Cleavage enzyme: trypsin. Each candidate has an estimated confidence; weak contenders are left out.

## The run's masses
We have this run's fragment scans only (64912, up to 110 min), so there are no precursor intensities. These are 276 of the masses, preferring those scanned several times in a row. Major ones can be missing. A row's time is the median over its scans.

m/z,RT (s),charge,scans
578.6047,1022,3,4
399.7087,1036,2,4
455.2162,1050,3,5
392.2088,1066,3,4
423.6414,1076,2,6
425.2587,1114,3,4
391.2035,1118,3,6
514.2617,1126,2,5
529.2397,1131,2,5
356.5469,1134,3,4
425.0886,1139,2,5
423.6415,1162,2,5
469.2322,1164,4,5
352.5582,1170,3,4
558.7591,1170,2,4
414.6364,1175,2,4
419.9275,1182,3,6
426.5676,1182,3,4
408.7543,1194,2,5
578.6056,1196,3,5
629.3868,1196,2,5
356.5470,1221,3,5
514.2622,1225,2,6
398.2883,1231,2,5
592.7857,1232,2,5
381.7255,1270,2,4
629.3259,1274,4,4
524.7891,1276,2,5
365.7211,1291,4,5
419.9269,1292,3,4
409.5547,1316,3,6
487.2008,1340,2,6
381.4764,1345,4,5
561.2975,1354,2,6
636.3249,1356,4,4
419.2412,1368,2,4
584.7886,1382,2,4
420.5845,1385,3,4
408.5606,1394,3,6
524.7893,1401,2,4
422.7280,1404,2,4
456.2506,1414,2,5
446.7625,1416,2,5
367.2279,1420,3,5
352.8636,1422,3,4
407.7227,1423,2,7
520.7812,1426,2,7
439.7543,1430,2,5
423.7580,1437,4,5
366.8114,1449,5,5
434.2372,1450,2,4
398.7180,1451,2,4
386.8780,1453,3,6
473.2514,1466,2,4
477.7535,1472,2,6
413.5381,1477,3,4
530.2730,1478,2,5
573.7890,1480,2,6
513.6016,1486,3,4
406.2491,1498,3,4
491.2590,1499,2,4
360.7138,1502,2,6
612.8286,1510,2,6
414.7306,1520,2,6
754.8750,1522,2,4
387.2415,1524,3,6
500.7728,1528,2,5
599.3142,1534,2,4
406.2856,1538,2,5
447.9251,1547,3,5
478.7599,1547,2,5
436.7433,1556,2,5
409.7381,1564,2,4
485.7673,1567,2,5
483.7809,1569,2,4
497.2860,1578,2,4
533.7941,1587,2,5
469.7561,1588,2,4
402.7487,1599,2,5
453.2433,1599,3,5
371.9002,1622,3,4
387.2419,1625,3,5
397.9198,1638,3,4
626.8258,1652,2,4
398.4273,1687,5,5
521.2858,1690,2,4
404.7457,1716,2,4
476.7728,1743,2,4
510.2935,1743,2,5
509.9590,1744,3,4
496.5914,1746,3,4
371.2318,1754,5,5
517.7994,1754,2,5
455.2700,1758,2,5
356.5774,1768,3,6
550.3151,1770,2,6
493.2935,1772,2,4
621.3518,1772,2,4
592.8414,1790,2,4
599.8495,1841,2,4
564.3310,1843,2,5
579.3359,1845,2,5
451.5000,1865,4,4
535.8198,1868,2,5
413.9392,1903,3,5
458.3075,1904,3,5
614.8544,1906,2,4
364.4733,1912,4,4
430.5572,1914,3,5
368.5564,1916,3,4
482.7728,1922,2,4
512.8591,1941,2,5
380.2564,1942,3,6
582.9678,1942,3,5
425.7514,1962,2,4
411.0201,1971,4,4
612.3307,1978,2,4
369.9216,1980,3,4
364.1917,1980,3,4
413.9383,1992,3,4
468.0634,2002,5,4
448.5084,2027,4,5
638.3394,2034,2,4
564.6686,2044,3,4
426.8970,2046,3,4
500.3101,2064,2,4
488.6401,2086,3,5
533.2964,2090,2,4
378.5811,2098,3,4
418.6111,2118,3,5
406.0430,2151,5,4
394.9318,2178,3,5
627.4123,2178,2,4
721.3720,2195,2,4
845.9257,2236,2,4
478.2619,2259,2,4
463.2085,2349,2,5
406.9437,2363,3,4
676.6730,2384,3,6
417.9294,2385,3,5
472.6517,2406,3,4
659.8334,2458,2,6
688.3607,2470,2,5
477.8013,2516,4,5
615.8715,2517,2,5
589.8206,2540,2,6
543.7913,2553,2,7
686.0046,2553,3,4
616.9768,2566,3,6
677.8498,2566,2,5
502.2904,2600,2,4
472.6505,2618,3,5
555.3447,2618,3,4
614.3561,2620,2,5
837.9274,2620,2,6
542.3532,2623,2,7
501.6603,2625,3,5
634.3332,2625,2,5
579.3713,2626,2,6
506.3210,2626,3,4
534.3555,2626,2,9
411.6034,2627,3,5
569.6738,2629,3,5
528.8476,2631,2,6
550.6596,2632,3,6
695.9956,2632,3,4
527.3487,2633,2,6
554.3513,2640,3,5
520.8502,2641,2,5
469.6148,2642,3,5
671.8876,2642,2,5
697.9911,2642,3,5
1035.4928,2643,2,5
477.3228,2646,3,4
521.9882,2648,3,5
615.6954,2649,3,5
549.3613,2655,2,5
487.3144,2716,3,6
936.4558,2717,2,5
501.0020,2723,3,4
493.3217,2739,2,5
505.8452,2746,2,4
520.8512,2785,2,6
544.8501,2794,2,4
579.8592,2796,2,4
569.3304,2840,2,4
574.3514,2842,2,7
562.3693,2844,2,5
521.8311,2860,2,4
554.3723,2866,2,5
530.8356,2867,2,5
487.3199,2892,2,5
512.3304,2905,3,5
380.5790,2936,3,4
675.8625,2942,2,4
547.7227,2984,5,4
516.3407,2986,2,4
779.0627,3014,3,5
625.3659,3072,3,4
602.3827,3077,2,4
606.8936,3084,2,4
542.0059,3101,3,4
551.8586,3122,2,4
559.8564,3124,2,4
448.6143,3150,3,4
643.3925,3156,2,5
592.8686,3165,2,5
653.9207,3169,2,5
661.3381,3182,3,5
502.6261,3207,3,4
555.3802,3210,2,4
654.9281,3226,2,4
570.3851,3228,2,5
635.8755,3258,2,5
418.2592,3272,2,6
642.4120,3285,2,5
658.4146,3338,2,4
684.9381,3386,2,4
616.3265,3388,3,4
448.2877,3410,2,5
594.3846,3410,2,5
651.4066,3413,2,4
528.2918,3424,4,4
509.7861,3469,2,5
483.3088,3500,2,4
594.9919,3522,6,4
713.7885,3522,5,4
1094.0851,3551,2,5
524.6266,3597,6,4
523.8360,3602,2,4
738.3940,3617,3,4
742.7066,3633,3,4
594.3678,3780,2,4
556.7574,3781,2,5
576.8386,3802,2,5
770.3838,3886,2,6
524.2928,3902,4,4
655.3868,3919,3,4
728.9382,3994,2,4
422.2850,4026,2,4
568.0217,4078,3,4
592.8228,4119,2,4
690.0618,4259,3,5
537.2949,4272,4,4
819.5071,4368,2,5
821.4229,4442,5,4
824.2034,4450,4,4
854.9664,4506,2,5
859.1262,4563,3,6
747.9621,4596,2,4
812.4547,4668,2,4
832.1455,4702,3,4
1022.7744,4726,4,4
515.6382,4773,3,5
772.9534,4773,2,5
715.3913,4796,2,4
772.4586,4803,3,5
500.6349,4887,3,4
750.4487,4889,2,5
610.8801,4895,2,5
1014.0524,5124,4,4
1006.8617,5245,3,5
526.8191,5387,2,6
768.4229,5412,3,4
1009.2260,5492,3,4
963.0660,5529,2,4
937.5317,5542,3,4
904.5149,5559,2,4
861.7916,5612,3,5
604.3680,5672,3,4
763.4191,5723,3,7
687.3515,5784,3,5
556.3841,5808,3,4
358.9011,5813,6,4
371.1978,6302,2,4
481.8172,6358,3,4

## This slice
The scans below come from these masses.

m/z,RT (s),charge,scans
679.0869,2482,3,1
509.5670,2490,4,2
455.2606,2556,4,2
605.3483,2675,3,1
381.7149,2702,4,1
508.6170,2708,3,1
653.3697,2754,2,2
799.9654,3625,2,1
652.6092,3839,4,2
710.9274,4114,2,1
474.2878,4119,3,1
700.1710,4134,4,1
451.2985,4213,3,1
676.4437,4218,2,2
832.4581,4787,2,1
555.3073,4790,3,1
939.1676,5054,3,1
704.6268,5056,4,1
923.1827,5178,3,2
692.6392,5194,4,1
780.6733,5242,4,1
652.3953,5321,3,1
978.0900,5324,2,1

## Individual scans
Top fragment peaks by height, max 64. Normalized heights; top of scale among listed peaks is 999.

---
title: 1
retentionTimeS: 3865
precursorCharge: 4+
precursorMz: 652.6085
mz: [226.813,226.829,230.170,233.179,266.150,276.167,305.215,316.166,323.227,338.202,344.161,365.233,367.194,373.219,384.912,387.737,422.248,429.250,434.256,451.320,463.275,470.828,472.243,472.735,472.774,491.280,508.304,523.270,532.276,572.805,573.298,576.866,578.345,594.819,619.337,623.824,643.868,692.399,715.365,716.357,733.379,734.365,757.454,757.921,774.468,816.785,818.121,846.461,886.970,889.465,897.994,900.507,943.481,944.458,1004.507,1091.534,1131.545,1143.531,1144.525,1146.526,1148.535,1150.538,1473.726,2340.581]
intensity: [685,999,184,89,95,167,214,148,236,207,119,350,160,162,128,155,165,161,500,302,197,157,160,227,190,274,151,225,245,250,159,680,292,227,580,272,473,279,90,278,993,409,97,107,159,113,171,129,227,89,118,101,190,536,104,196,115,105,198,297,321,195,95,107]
Peaks accounted for: 451.32 -> y1+, 470.83 -> y3++, 576.87 -> y5++, 384.91 -> y5+++, 692.40 -> y7++, 757.92 -> y8++, 578.35 -> b3+, 774.47 -> b5+, 305.22 -> cleaved tag
Top hit: [+304.2071]-VSSPVSTMMAC[+57.0215]PDGK[+304.2071]K[+304.2071], 0.90

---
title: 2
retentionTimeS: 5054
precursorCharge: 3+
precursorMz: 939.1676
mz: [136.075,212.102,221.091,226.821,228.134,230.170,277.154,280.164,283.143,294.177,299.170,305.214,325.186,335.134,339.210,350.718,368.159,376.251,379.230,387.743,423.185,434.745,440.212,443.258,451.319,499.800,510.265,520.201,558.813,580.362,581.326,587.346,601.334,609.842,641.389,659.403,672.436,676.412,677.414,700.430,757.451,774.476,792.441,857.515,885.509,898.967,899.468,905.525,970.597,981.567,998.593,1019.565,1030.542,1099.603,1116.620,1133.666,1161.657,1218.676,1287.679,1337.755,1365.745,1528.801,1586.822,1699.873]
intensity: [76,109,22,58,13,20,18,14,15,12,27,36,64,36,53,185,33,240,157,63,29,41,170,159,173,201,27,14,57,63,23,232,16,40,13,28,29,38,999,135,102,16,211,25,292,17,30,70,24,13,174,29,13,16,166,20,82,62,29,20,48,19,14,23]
Peaks accounted for: 451.32 -> y1+, 580.36 -> y2+, 677.41 -> y3+, 339.21 -> y3++, 792.44 -> y4+, 905.53 -> y5+, 1019.57 -> y6+, 1116.62 -> y7+, 558.81 -> y7++, 1287.68 -> y9+, 376.25 -> b1+, 587.35 -> b3+, 700.43 -> b4+, 757.45 -> b5+, 885.51 -> b6+, 998.59 -> b7+, 1161.66 -> b8+, 1218.68 -> b9+, 1365.75 -> b10+, 1528.80 -> b11+, 1699.87 -> b13+, 659.40 -> y3-H2O+, 1099.60 -> y7-NH3+, 981.57 -> b7-NH3+, 672.44 -> a4+, 857.52 -> a6+, 970.60 -> a7+, 1133.67 -> a8+, 1337.76 -> a10+, 212.10 -> internal PN, 221.09 -> internal YG, 228.13 -> internal NL, 277.15 -> internal LY, 299.17 -> internal LGQ, 325.19 -> internal PNL, 335.13 -> internal YGN, 368.16 -> internal YGF, 440.21 -> internal PNLD, 510.27 -> internal PNLGQ, 136.08 -> Imm-Y, 305.21 -> cleaved tag
Top hit: [+304.2071]-APNLGQLYGFYGNPNLDPEK[+304.2071], 0.99

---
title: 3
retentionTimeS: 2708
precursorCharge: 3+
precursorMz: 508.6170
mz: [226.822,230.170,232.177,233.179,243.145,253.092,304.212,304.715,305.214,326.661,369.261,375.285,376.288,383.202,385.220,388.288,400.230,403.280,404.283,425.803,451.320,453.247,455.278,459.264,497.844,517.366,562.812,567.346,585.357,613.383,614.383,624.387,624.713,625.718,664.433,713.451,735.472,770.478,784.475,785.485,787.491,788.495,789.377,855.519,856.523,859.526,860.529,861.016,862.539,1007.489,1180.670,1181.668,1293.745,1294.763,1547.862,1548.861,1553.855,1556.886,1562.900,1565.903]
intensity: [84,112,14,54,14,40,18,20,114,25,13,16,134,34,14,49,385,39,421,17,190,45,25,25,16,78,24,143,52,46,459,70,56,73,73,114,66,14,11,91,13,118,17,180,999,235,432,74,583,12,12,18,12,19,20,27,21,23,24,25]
Peaks accounted for: 400.23 -> y4+, 326.66 -> y6++, 789.38 -> y7+, 404.28 -> b1+, 517.37 -> b2+, 664.43 -> b3+, 735.47 -> b4+, 562.81 -> b7++, 383.20 -> y4-NH3+, 376.29 -> a1+, 305.21 -> cleaved tag
Top hit: [+304.2071]-VLFAHHDPGAR, 0.98

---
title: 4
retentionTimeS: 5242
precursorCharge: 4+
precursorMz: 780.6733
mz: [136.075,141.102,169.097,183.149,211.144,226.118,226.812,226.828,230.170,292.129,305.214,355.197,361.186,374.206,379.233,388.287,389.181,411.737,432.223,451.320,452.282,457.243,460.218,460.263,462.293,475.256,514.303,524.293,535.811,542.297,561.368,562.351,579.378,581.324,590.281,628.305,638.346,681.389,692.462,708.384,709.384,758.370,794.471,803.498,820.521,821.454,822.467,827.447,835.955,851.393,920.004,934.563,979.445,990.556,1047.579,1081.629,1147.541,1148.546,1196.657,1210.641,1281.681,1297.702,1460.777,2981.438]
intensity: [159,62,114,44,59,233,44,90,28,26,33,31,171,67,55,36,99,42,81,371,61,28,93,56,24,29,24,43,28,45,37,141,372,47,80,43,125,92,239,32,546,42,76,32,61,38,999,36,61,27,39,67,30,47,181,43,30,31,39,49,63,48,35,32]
Peaks accounted for: 451.32 -> y1+, 579.38 -> y2+, 692.46 -> y3+, 820.52 -> y4+, 934.56 -> y5+, 1081.63 -> y6+, 1196.66 -> y7+, 1297.70 -> y8+, 1460.78 -> y9+, 835.96 -> y11++, 920.00 -> y13++, 452.28 -> b1+, 581.32 -> b2+, 638.35 -> b3+, 709.38 -> b4+, 822.47 -> b5+, 990.56 -> b7+, 1047.58 -> b8+, 1210.64 -> b9+, 1281.68 -> b10+, 561.37 -> y2-H2O+, 562.35 -> y2-NH3+, 803.50 -> y4-NH3+, 827.45 -> y11-NH3++, 681.39 -> a4+, 794.47 -> a5+, 141.10 -> internal PA-CO, 169.10 -> internal PA, 183.15 -> internal LP-CO, 211.14 -> internal LP, 226.12 -> internal PAG, 292.13 -> internal AGY, 374.21 -> internal PLY, 379.23 -> internal PAPL, 389.18 -> internal PAGY, 460.22 -> internal PAGYA, 475.26 -> internal PLYT, 542.30 -> internal PAPLY, 590.28 -> internal PLYTD, 136.08 -> Imm-Y, 305.21 -> cleaved tag
Top hit: [+304.2071]-FEGALPAGYAPAPLYTDFNQLQK[+304.2071], 0.99

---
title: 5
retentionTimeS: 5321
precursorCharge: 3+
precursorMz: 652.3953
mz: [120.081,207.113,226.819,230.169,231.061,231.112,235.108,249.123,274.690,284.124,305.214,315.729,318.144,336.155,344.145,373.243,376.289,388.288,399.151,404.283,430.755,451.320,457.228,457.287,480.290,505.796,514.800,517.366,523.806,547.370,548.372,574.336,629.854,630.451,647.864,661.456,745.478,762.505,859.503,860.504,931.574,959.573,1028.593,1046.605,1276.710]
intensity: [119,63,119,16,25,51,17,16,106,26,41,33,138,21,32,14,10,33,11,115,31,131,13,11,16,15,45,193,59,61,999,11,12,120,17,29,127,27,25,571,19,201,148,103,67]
Peaks accounted for: 451.32 -> y1+, 548.37 -> y2+, 274.69 -> y2++, 661.46 -> y3+, 762.51 -> y4+, 404.28 -> b1+, 517.37 -> b2+, 630.45 -> b3+, 745.48 -> b4+, 860.50 -> b5+, 959.57 -> b6+, 1046.61 -> b7+, 373.24 -> y4-NH3++, 1028.59 -> b7-H2O+, 1276.71 -> b9-H2O+, 376.29 -> a1+, 931.57 -> a6+, 207.11 -> internal SF-CO, 231.06 -> internal DD, 231.11 -> internal FT-H2O, 235.11 -> internal SF, 249.12 -> internal FT, 318.14 -> internal SFT-H2O, 336.16 -> internal SFT, 344.15 -> internal LDD, 457.23 -> internal LLDD, 120.08 -> Imm-F, 305.21 -> cleaved tag
Top hit: [+304.2071]-VLLDDVSFTIPK[+304.2071], 0.99

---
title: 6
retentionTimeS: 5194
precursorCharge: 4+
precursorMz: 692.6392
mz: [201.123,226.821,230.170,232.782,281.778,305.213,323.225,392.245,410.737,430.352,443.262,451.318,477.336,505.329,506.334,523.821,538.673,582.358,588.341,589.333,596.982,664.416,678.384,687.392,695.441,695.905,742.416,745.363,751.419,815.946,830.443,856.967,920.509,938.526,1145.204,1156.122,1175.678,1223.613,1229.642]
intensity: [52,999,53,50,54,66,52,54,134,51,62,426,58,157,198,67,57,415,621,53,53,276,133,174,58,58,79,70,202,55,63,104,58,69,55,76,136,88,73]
Peaks accounted for: 451.32 -> y1+, 582.36 -> y2+, 695.44 -> y3+, 938.53 -> y5+, 410.74 -> b4++, 523.82 -> b6++, 1175.68 -> b7+, 588.34 -> b7++, 687.39 -> b9++, 751.42 -> b10++, 920.51 -> y5-H2O+, 678.38 -> b9-H2O++, 742.42 -> b10-H2O++, 856.97 -> b12-H2O++, 201.12 -> internal TV, 305.21 -> cleaved tag
Top hit: [+304.2071]-RMLDILEPTQQTVDQLMK[+304.2071], 0.99

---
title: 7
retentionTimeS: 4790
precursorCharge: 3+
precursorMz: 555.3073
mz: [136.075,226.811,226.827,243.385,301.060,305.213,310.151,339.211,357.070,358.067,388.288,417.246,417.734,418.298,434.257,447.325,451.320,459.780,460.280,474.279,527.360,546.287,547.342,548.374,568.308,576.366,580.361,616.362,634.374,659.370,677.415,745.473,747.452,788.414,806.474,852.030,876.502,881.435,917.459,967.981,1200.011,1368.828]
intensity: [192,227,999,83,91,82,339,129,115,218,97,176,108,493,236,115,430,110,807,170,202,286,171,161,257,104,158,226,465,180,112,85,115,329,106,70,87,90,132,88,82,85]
Peaks accounted for: 417.25 -> y3+, 546.29 -> y4+, 659.37 -> y5+, 788.41 -> y6+, 917.46 -> y7+, 434.26 -> b1+, 547.34 -> b2+, 634.37 -> b3+, 747.45 -> b4+, 876.50 -> b5+, 616.36 -> b3-H2O+, 305.21 -> cleaved tag
Top hit: [+304.2071]-ELSLEEIEEIR, 0.99

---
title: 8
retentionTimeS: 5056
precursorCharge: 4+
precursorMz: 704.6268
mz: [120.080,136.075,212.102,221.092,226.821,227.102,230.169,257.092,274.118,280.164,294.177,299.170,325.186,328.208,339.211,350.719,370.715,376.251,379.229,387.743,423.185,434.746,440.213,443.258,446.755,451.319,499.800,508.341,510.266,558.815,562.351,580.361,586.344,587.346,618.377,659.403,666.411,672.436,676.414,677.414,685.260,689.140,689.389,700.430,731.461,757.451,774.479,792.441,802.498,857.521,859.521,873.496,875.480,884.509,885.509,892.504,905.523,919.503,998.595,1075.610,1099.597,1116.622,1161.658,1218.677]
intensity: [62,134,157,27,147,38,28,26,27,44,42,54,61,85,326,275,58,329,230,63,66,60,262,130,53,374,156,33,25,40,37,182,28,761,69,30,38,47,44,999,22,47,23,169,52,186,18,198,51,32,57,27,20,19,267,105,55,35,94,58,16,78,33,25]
Same neutral mass as scan 2, in a different charge state and at about the same time. Recurring here: that scan's y1+, y2+, y3+, y3++, y4+, y5+, y7+ and y7++.
Peaks accounted for: 451.32 -> y1+, 580.36 -> y2+, 677.41 -> y3+, 339.21 -> y3++, 792.44 -> y4+, 905.52 -> y5+, 1116.62 -> y7+, 558.82 -> y7++, 376.25 -> b1+, 587.35 -> b3+, 700.43 -> b4+, 757.45 -> b5+, 885.51 -> b6+, 998.60 -> b7+, 1161.66 -> b8+, 1218.68 -> b9+, 562.35 -> y2-H2O+, 659.40 -> y3-H2O+, 1099.60 -> y7-NH3+, 672.44 -> a4+, 212.10 -> internal PN, 221.09 -> internal YG, 227.10 -> internal PE, 299.17 -> internal LGQ, 325.19 -> internal PNL, 440.21 -> internal PNLD, 510.27 -> internal PNLGQ, 120.08 -> Imm-F, 136.08 -> Imm-Y
Top hit: [+304.2071]-APNLGQLYGFYGNPNLDPEK[+304.2071], 0.99

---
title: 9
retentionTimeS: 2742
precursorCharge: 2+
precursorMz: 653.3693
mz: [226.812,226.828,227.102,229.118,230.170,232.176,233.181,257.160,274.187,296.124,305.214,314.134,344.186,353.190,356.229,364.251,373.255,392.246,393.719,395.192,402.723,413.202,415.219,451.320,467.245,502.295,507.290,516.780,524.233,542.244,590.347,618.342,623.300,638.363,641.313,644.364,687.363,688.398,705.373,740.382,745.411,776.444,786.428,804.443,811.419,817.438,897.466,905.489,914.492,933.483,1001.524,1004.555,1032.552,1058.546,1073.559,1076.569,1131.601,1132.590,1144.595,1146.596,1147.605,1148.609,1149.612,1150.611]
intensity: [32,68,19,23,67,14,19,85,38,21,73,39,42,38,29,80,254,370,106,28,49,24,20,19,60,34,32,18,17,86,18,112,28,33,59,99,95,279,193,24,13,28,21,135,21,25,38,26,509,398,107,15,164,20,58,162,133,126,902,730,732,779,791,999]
Peaks accounted for: 274.19 -> y2+, 373.26 -> y3+, 502.30 -> y4+, 688.40 -> y6+, 817.44 -> y7+, 914.49 -> y8+, 392.25 -> b1+, 618.34 -> b3+, 705.37 -> b4+, 804.44 -> b5+, 933.48 -> b6+, 1032.55 -> b7+, 257.16 -> y2-NH3+, 356.23 -> y3-NH3+, 897.47 -> y8-NH3+, 687.36 -> b4-H2O+, 786.43 -> b5-H2O+, 364.25 -> a1+, 590.35 -> a3+, 776.44 -> a5+, 905.49 -> a6+, 1004.56 -> a7+, 644.36 -> p-H2O++, 296.12 -> internal PES-H2O, 314.13 -> internal PES, 413.20 -> internal PESV, 415.22 -> internal SVEV, 542.24 -> internal PESVE, 641.31 -> internal PESVEV, 305.21 -> cleaved tag
Top hit: [+304.2071]-SPESVEVVR, 0.99

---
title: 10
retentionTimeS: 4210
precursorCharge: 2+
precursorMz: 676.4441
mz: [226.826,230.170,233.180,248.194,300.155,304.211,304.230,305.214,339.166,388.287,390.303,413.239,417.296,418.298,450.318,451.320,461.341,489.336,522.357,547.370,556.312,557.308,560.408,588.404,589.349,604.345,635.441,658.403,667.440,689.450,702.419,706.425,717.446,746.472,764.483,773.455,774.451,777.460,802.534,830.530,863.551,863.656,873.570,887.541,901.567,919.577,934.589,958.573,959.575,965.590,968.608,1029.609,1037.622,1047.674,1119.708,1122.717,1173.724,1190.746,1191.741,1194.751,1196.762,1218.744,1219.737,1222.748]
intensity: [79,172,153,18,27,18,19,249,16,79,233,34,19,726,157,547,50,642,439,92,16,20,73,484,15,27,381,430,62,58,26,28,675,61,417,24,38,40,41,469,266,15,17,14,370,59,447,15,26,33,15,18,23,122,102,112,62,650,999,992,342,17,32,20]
Peaks accounted for: 451.32 -> y1+, 522.36 -> y2+, 635.44 -> y3+, 764.48 -> y4+, 863.55 -> y5+, 934.59 -> y6+, 418.30 -> b1+, 489.34 -> b2+, 588.40 -> b3+, 717.45 -> b4+, 830.53 -> b5+, 901.57 -> b6+, 746.47 -> y4-H2O+, 390.30 -> a1+, 461.34 -> a2+, 560.41 -> a3+, 689.45 -> a4+, 802.53 -> a5+, 873.57 -> a6+, 667.44 -> p-H2O++, 300.16 -> internal AVE, 413.24 -> internal AVEL, 305.21 -> cleaved tag
Top hit: [+304.2071]-LAVELAK[+304.2071], 0.99

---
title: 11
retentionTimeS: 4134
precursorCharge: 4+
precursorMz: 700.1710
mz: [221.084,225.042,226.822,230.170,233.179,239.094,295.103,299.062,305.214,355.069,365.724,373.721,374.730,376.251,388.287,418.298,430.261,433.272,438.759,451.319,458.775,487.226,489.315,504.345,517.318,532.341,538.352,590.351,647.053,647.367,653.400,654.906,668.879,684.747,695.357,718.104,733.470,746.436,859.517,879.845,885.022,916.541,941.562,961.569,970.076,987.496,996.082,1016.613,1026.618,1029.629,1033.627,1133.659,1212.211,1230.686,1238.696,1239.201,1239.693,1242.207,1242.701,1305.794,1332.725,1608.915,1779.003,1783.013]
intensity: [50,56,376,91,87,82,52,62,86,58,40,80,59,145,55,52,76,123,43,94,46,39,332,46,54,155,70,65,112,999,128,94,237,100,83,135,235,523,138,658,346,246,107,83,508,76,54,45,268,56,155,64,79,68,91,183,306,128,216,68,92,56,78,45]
Peaks accounted for: 1033.63 -> y6+, 517.32 -> y6++, 733.47 -> y7++, 489.32 -> y7+++, 885.02 -> y10++, 590.35 -> y10+++, 941.56 -> y11++, 970.08 -> y12++, 647.05 -> y12+++, 1026.62 -> y13++, 684.75 -> y13+++, 1133.66 -> y15++, 376.25 -> b1+, 433.27 -> b2+, 532.34 -> b3+, 647.37 -> b4+, 746.44 -> b5+, 859.52 -> b6+, 916.54 -> b7+, 1029.63 -> b8+, 1332.73 -> b11+, 1212.21 -> b15++, 1016.61 -> y6-NH3+, 961.57 -> y12-NH3++, 504.35 -> a3+, 305.21 -> cleaved tag
Top hit: [+304.2071]-AGVDVLGISTDK[+304.2071]PEK[+304.2071]LSR, 0.99

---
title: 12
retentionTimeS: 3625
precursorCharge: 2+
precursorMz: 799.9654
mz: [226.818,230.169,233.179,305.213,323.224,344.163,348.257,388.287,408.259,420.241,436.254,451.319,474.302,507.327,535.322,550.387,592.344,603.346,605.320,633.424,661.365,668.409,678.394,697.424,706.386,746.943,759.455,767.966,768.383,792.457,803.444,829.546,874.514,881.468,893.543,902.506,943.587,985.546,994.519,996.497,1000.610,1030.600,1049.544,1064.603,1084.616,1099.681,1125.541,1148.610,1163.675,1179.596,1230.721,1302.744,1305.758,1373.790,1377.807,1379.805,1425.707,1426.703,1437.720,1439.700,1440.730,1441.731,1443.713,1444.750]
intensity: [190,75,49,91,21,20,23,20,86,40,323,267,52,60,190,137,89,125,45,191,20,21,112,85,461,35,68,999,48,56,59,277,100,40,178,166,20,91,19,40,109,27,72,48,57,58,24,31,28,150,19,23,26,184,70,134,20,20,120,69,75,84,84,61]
Peaks accounted for: 451.32 -> y1+, 550.39 -> y2+, 697.42 -> y3+, 893.54 -> y5+, 1064.60 -> y7+, 1163.68 -> y8+, 436.25 -> b1+, 535.32 -> b2+, 592.34 -> b3+, 706.39 -> b4+, 803.44 -> b5+, 902.51 -> b6+, 1049.54 -> b7+, 1148.61 -> b8+, 633.42 -> y3-CH4SO+, 829.55 -> y5-CH4SO+, 943.59 -> y6-CH4SO+, 1000.61 -> y7-CH4SO+, 1099.68 -> y8-CH4SO+, 985.55 -> b7-CH4SO+, 1084.62 -> b8-CH4SO+, 408.26 -> a1+, 507.33 -> a2+, 678.39 -> a4+, 874.51 -> a6+, 767.97 -> p-CH4SO++, 344.16 -> internal PVM[+15.9949], 305.21 -> cleaved tag
Top hit: [+304.2071]-MVGNPVM[+15.9949]VK[+304.2071], 0.99
Probably mixed in: [+304.2071]-DGQYIDESVLR (2+, m/z 799.92): 474.30 -> y4+, 603.35 -> y5+, 605.32 -> b3+, 768.38 -> b4+, 881.47 -> b5+, 994.52 -> y8+, 996.50 -> b6+, 1125.54 -> b7+, 1179.60 -> y10+

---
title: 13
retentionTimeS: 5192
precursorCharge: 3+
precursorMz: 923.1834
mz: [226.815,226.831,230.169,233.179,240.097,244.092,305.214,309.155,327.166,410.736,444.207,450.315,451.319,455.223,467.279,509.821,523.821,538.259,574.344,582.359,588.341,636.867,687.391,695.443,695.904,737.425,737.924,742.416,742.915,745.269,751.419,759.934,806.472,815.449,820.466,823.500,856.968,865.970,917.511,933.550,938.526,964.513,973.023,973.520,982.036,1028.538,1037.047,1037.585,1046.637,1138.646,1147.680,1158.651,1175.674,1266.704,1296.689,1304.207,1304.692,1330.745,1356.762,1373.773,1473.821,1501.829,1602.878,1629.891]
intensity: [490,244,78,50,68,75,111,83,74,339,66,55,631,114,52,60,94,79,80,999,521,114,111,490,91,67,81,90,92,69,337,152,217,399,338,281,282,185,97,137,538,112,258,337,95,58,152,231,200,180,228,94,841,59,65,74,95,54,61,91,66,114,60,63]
The same neutral mass as scan 6, in a different charge state and at about the same time. Shared peaks include that scan's b7+, b7++, b9++, b10++, y1+, y2+, y3+ and y5+.
Peaks accounted for: 451.32 -> y1+, 582.36 -> y2+, 695.44 -> y3+, 823.50 -> y4+, 938.53 -> y5+, 1138.65 -> y7+, 1266.70 -> y8+, 820.47 -> b4+, 410.74 -> b4++, 933.55 -> b5+, 467.28 -> b5++, 1046.64 -> b6+, 523.82 -> b6++, 1175.67 -> b7+, 588.34 -> b7++, 636.87 -> b8++, 1373.77 -> b9+, 687.39 -> b9++, 1501.83 -> b10+, 751.42 -> b10++, 1629.89 -> b11+, 815.45 -> b11++, 865.97 -> b12++, 973.02 -> b14++, 1037.05 -> b15++, 806.47 -> y4-NH3+, 574.34 -> b2-H2O+, 1158.65 -> b7-NH3+, 742.42 -> b10-H2O++, 856.97 -> b12-H2O++, 964.51 -> b14-NH3++, 1028.54 -> b15-NH3++, 1147.68 -> a7+, 917.51 -> p-NH3+++, 244.09 -> internal DQ, 309.16 -> internal PTQ-H2O, 327.17 -> internal PTQ, 444.21 -> internal QTVD, 455.22 -> internal PTQQ, 305.21 -> cleaved tag, 742.92 -> b10-H2O++ iso1, 973.52 -> b14++ iso1
Top hit: [+304.2071]-RMLDILEPTQQTVDQLMK[+304.2071], 0.99

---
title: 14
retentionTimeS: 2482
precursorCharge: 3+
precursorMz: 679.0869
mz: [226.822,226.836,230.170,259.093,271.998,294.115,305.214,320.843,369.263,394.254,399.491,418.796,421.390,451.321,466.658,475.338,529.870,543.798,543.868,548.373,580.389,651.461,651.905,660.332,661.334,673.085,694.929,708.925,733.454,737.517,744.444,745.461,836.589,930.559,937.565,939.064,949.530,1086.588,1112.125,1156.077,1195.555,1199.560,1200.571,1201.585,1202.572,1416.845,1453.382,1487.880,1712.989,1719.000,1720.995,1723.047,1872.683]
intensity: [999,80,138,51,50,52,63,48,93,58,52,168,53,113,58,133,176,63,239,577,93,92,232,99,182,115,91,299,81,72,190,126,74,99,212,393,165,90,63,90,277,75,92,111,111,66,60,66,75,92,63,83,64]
Peaks accounted for: 451.32 -> y1+, 548.37 -> y2+, 733.45 -> y4+, 949.53 -> y6+, 1086.59 -> y7+, 543.80 -> y7++, 737.52 -> b1+, 369.26 -> b1++, 836.59 -> b2+, 418.80 -> b2++, 475.34 -> b3++, 543.87 -> b4++, 651.91 -> b6++, 1416.85 -> b7+, 708.93 -> b7++, 1487.88 -> b8+, 744.44 -> b8++, 673.09 -> p-H2O+++, 305.21 -> cleaved tag
Top hit: [+304.2071]-K[+304.2071]VIHTDNAPK[+304.2071], 0.99

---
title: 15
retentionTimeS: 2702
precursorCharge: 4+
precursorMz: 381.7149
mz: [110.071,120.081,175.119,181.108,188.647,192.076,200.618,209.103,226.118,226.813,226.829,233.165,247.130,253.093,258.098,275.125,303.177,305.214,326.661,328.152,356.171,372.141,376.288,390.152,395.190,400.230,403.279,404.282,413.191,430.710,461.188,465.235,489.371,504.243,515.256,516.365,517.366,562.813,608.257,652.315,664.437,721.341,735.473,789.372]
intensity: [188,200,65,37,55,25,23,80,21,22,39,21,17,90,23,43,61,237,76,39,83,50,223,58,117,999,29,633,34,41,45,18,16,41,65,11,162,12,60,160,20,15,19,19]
Same neutral mass as scan 3, at another charge and at about the same time. Recurring here: that scan's b1+, b2+, b3+, b4+, b7++, y4+, y6++ and y7+.
Peaks accounted for: 175.12 -> y1+, 303.18 -> y3+, 400.23 -> y4+, 200.62 -> y4++, 515.26 -> y5+, 652.32 -> y6+, 326.66 -> y6++, 789.37 -> y7+, 395.19 -> y7++, 430.71 -> y8++, 504.24 -> y9++, 404.28 -> b1+, 517.37 -> b2+, 664.44 -> b3+, 735.47 -> b4+, 562.81 -> b7++, 376.29 -> a1+, 489.37 -> a2+, 181.11 -> internal AH-CO, 209.10 -> internal AH, 226.12 -> internal PGA, 247.13 -> internal HH-CO, 253.09 -> internal HD, 275.13 -> internal HH, 356.17 -> internal FAH, 390.15 -> internal HHD, 461.19 -> internal AHHD, 110.07 -> Imm-H, 120.08 -> Imm-F, 305.21 -> cleaved tag
Top hit: [+304.2071]-VLFAHHDPGAR, 0.99

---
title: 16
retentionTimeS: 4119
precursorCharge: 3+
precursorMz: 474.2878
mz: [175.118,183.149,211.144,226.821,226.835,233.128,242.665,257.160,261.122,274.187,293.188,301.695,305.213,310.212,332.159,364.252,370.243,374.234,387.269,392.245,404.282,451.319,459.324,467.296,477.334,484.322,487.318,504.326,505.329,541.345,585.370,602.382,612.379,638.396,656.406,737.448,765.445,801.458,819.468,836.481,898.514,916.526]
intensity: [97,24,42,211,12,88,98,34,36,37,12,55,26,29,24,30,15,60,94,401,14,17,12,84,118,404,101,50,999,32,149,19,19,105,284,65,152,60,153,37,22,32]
Peaks accounted for: 175.12 -> y1+, 274.19 -> y2+, 387.27 -> y3+, 484.32 -> y4+, 242.67 -> y4++, 585.37 -> y5+, 293.19 -> y5++, 656.41 -> y6+, 819.47 -> y7+, 916.53 -> y8+, 392.25 -> b1+, 505.33 -> b2+, 602.38 -> b3+, 765.45 -> b4+, 836.48 -> b5+, 257.16 -> y2-NH3+, 370.24 -> y3-NH3+, 467.30 -> y4-NH3+, 638.40 -> y6-H2O+, 801.46 -> y7-H2O+, 898.51 -> y8-H2O+, 487.32 -> b2-H2O+, 364.25 -> a1+, 477.33 -> a2+, 737.45 -> a4+, 183.15 -> internal LP-CO, 211.14 -> internal LP, 233.13 -> internal PY-CO, 261.12 -> internal PY, 310.21 -> internal PLV, 332.16 -> internal PYA, 305.21 -> cleaved tag
Top hit: [+304.2071]-SLPYATPLVR, 0.99

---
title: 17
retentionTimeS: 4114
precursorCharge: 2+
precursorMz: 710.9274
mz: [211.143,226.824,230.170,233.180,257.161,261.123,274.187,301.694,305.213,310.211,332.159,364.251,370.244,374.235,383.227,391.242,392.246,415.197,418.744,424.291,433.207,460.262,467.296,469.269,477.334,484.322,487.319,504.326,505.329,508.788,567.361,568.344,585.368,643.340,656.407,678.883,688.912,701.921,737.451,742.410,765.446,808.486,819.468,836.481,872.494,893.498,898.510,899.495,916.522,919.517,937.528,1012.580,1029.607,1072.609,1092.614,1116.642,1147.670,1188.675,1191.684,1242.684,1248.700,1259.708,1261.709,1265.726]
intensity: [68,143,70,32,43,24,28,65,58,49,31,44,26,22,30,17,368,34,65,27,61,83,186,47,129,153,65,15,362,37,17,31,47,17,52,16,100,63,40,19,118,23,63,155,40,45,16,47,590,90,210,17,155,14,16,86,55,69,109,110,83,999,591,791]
Same neutral mass as scan 16, in a different charge state and at about the same time. Recurring here: that scan's b4+, b5+, y2+, y4+, y5+, y6+, y7+ and y8+.
Peaks accounted for: 274.19 -> y2+, 484.32 -> y4+, 585.37 -> y5+, 656.41 -> y6+, 819.47 -> y7+, 916.52 -> y8+, 1029.61 -> y9+, 392.25 -> b1+, 505.33 -> b2+, 765.45 -> b4+, 836.48 -> b5+, 937.53 -> b6+, 1147.67 -> b8+, 257.16 -> y2-NH3+, 370.24 -> y3-NH3+, 467.30 -> y4-NH3+, 567.36 -> y5-H2O+, 568.34 -> y5-NH3+, 898.51 -> y8-H2O+, 899.50 -> y8-NH3+, 1012.58 -> y9-NH3+, 487.32 -> b2-H2O+, 919.52 -> b6-H2O+, 364.25 -> a1+, 477.33 -> a2+, 737.45 -> a4+, 808.49 -> a5+, 701.92 -> p-H2O++, 211.14 -> internal LP, 261.12 -> internal PY, 310.21 -> internal PLV, 332.16 -> internal PYA, 383.23 -> internal ATPL, 433.21 -> internal PYAT, 643.34 -> internal PYATPL, 305.21 -> cleaved tag
Top hit: [+304.2071]-SLPYATPLVR, 0.99

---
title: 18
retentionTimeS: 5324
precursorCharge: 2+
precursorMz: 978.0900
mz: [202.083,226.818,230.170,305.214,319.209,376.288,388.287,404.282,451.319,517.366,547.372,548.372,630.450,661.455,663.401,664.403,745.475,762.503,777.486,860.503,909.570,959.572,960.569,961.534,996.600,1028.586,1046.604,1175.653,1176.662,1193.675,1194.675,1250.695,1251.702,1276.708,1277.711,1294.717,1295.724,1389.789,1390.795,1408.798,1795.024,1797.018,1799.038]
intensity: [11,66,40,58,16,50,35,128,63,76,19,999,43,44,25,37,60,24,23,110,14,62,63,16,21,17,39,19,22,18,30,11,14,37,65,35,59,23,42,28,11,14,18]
The same neutral mass as scan 5, at another charge and at about the same time. Recurring here: that scan's b4+, b5+, b6+, b7+, y1+, y2+, y3+ and y4+.
Peaks accounted for: 451.32 -> y1+, 548.37 -> y2+, 661.46 -> y3+, 762.50 -> y4+, 909.57 -> y5+, 996.60 -> y6+, 404.28 -> b1+, 517.37 -> b2+, 630.45 -> b3+, 745.48 -> b4+, 860.50 -> b5+, 959.57 -> b6+, 1046.60 -> b7+, 1193.68 -> b8+, 1294.72 -> b9+, 1028.59 -> b7-H2O+, 1175.65 -> b8-H2O+, 1276.71 -> b9-H2O+, 1389.79 -> b10-H2O+, 376.29 -> a1+, 305.21 -> cleaved tag, 960.57 -> b6+ iso1, 1176.66 -> b8-H2O+ iso1
Top hit: [+304.2071]-VLLDDVSFTIPK[+304.2071], 0.99

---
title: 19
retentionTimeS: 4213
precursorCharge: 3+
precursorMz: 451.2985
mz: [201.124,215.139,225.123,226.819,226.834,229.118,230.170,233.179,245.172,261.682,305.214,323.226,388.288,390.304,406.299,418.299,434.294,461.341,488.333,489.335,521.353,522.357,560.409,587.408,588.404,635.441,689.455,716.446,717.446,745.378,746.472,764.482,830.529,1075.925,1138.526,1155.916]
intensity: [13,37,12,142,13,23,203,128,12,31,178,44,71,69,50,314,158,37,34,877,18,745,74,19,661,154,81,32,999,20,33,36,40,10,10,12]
Same neutral mass as scan 10, in a different charge state and at about the same time. The peaks in common include scan 10's b1+, b2+, b3+, b4+, b5+, y2+, y3+ and y4+.
Peaks accounted for: 522.36 -> y2+, 261.68 -> y2++, 635.44 -> y3+, 764.48 -> y4+, 418.30 -> b1+, 489.34 -> b2+, 588.40 -> b3+, 717.45 -> b4+, 830.53 -> b5+, 434.29 -> y1-NH3+, 746.47 -> y4-H2O+, 390.30 -> a1+, 461.34 -> a2+, 560.41 -> a3+, 689.46 -> a4+, 201.12 -> internal VE-CO, 229.12 -> internal VE, 305.21 -> cleaved tag
Top hit: [+304.2071]-LAVELAK[+304.2071], 0.95

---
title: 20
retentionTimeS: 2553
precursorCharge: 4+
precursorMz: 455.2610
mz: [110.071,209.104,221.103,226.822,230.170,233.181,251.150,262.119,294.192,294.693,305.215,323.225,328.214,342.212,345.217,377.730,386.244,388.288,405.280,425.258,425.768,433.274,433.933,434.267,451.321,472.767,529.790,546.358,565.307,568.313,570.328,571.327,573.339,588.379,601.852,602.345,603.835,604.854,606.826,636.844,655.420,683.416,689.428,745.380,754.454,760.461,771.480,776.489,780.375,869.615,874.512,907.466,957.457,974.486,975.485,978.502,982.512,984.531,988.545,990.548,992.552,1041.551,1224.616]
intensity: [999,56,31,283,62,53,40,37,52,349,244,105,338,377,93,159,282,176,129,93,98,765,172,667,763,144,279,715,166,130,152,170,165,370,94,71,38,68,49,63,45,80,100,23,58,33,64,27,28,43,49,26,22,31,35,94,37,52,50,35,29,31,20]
Peaks accounted for: 451.32 -> y1+, 588.38 -> y2+, 294.69 -> y2++, 689.43 -> y3+, 345.22 -> y3++, 760.46 -> y4+, 874.51 -> y5+, 568.31 -> y7++, 636.84 -> y8++, 433.27 -> b1+, 546.36 -> b2+, 683.42 -> b3+, 342.21 -> b3++, 754.45 -> b4+, 377.73 -> b4++, 472.77 -> b5++, 529.79 -> b6++, 565.31 -> b7++, 1041.55 -> b6-NH3+, 606.83 -> b8-H2O++, 405.28 -> a1+, 655.42 -> a3+, 209.10 -> internal HA, 251.15 -> internal LH, 262.12 -> internal AW[+3.9949], 110.07 -> Imm-H, 305.22 -> cleaved tag
Top hit: [+304.2071]-QLHAW[+3.9949]NATHK[+304.2071], 0.90

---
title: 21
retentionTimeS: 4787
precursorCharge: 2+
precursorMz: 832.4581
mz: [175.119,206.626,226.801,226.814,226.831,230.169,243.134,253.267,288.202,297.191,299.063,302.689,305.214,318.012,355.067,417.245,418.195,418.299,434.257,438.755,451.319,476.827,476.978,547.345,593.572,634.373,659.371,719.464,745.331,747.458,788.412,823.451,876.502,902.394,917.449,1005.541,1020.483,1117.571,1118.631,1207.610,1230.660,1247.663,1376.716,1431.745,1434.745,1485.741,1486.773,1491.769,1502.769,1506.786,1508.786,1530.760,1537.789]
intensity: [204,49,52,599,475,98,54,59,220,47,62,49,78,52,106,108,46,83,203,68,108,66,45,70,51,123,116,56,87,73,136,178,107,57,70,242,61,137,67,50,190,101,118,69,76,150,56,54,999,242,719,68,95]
Same neutral mass as scan 7, in a different charge state and at about the same time. Recurring here: that scan's b2+, b3+, b4+, b5+, y3+, y5+, y6+ and y7+.
Peaks accounted for: 175.12 -> y1+, 288.20 -> y2+, 417.25 -> y3+, 659.37 -> y5+, 788.41 -> y6+, 917.45 -> y7+, 1117.57 -> y9+, 1230.66 -> y10+, 434.26 -> b1+, 547.35 -> b2+, 634.37 -> b3+, 747.46 -> b4+, 876.50 -> b5+, 1005.54 -> b6+, 1118.63 -> b7+, 1247.66 -> b8+, 1376.72 -> b9+, 719.46 -> a4+, 823.45 -> p-H2O++, 305.21 -> cleaved tag
Top hit: [+304.2071]-ELSLEEIEEIR, 0.99

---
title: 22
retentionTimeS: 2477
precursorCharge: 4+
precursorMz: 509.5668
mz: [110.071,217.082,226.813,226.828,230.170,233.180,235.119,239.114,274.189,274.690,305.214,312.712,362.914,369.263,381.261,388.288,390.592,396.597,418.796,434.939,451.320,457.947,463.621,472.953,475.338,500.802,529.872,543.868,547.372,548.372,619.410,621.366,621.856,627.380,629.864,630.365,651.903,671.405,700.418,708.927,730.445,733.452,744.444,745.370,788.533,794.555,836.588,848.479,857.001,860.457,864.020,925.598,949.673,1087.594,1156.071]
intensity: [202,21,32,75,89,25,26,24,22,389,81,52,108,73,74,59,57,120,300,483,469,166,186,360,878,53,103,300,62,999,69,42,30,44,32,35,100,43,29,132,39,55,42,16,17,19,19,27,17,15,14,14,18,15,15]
Same neutral mass as scan 14, at another charge and at about the same time. The peaks in common include that scan's b3++, b4++, b6++, b7++, b8++, y1+, y2+ and y4+.
Peaks accounted for: 451.32 -> y1+, 548.37 -> y2+, 274.69 -> y2++, 619.41 -> y3+, 733.45 -> y4+, 848.48 -> y5+, 369.26 -> b1++, 836.59 -> b2+, 418.80 -> b2++, 949.67 -> b3+, 475.34 -> b3++, 543.87 -> b4++, 362.91 -> b4+++, 396.60 -> b5+++, 651.90 -> b6++, 434.94 -> b6+++, 708.93 -> b7++, 472.95 -> b7+++, 744.44 -> b8++, 700.42 -> b7-NH3++, 217.08 -> internal TD, 239.11 -> internal HT, 110.07 -> Imm-H, 305.21 -> cleaved tag
Top hit: [+304.2071]-K[+304.2071]VIHTDNAPK[+304.2071], 0.99

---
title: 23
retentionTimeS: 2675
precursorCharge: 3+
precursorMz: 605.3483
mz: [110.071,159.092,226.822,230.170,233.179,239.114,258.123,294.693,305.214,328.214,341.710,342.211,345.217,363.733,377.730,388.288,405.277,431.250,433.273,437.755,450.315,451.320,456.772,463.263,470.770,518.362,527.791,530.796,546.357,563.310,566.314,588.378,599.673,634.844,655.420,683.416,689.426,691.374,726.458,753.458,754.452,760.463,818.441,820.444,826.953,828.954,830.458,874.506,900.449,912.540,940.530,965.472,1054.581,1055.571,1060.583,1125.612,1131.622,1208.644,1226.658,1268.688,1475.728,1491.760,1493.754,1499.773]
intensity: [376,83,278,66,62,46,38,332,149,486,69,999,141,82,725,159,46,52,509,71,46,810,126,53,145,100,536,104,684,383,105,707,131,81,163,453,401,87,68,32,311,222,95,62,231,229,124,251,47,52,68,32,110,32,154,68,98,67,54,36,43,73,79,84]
Compared with scan 20, the neutral mass is about 3.99 Da lighter. The peaks in common include scan 20's b4++, y1+, y2+, y2++, y3+, y3++, y4+ and y5+. Shifted by that mass, divided by the ion's charge: that scan's b5++ to 470.77, b6++ to 527.79, b7++ to 563.31, y7++ to 566.31, y8++ to 634.84.
Peaks accounted for: 451.32 -> y1+, 588.38 -> y2+, 294.69 -> y2++, 689.43 -> y3+, 345.22 -> y3++, 760.46 -> y4+, 874.51 -> y5+, 437.76 -> y5++, 1060.58 -> y6+, 530.80 -> y6++, 1131.62 -> y7+, 566.31 -> y7++, 1268.69 -> y8+, 634.84 -> y8++, 433.27 -> b1+, 546.36 -> b2+, 683.42 -> b3+, 342.21 -> b3++, 754.45 -> b4+, 377.73 -> b4++, 940.53 -> b5+, 470.77 -> b5++, 1054.58 -> b6+, 527.79 -> b6++, 1125.61 -> b7+, 563.31 -> b7++, 1226.66 -> b8+, 1208.64 -> b8-H2O+, 405.28 -> a1+, 518.36 -> a2+, 655.42 -> a3+, 726.46 -> a4+, 912.54 -> a5+, 599.67 -> p-NH3+++, 239.11 -> internal TH, 258.12 -> internal AW, 110.07 -> Imm-H, 159.09 -> Imm-W, 305.21 -> cleaved tag
Top hit: [+304.2071]-QLHAWNATHK[+304.2071], 0.99

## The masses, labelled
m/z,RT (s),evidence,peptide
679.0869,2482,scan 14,[+304.2071]-K[+304.2071]VIHTDNAPK[+304.2071]
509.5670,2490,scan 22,[+304.2071]-K[+304.2071]VIHTDNAPK[+304.2071]
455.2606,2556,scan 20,[+304.2071]-QLHAW[+3.9949]NATHK[+304.2071]
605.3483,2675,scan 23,[+304.2071]-QLHAWNATHK[+304.2071]
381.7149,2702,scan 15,[+304.2071]-VLFAHHDPGAR
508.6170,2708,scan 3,[+304.2071]-VLFAHHDPGAR
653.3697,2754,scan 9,[+304.2071]-SPESVEVVR
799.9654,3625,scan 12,[+304.2071]-MVGNPVM[+15.9949]VK[+304.2071]
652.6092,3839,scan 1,[+304.2071]-VSSPVSTMMAC[+57.0215]PDGK[+304.2071]K[+304.2071]
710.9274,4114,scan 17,[+304.2071]-SLPYATPLVR
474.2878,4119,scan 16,[+304.2071]-SLPYATPLVR
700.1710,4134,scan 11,[+304.2071]-AGVDVLGISTDK[+304.2071]PEK[+304.2071]LSR
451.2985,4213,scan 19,[+304.2071]-LAVELAK[+304.2071]
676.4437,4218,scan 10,[+304.2071]-LAVELAK[+304.2071]
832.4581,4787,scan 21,[+304.2071]-ELSLEEIEEIR
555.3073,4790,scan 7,[+304.2071]-ELSLEEIEEIR
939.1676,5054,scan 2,[+304.2071]-APNLGQLYGFYGNPNLDPEK[+304.2071]
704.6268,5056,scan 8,[+304.2071]-APNLGQLYGFYGNPNLDPEK[+304.2071]
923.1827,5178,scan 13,[+304.2071]-RMLDILEPTQQTVDQLMK[+304.2071]
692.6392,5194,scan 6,[+304.2071]-RMLDILEPTQQTVDQLMK[+304.2071]
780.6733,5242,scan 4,[+304.2071]-FEGALPAGYAPAPLYTDFNQLQK[+304.2071]
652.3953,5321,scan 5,[+304.2071]-VLLDDVSFTIPK[+304.2071]
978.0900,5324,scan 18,[+304.2071]-VLLDDVSFTIPK[+304.2071]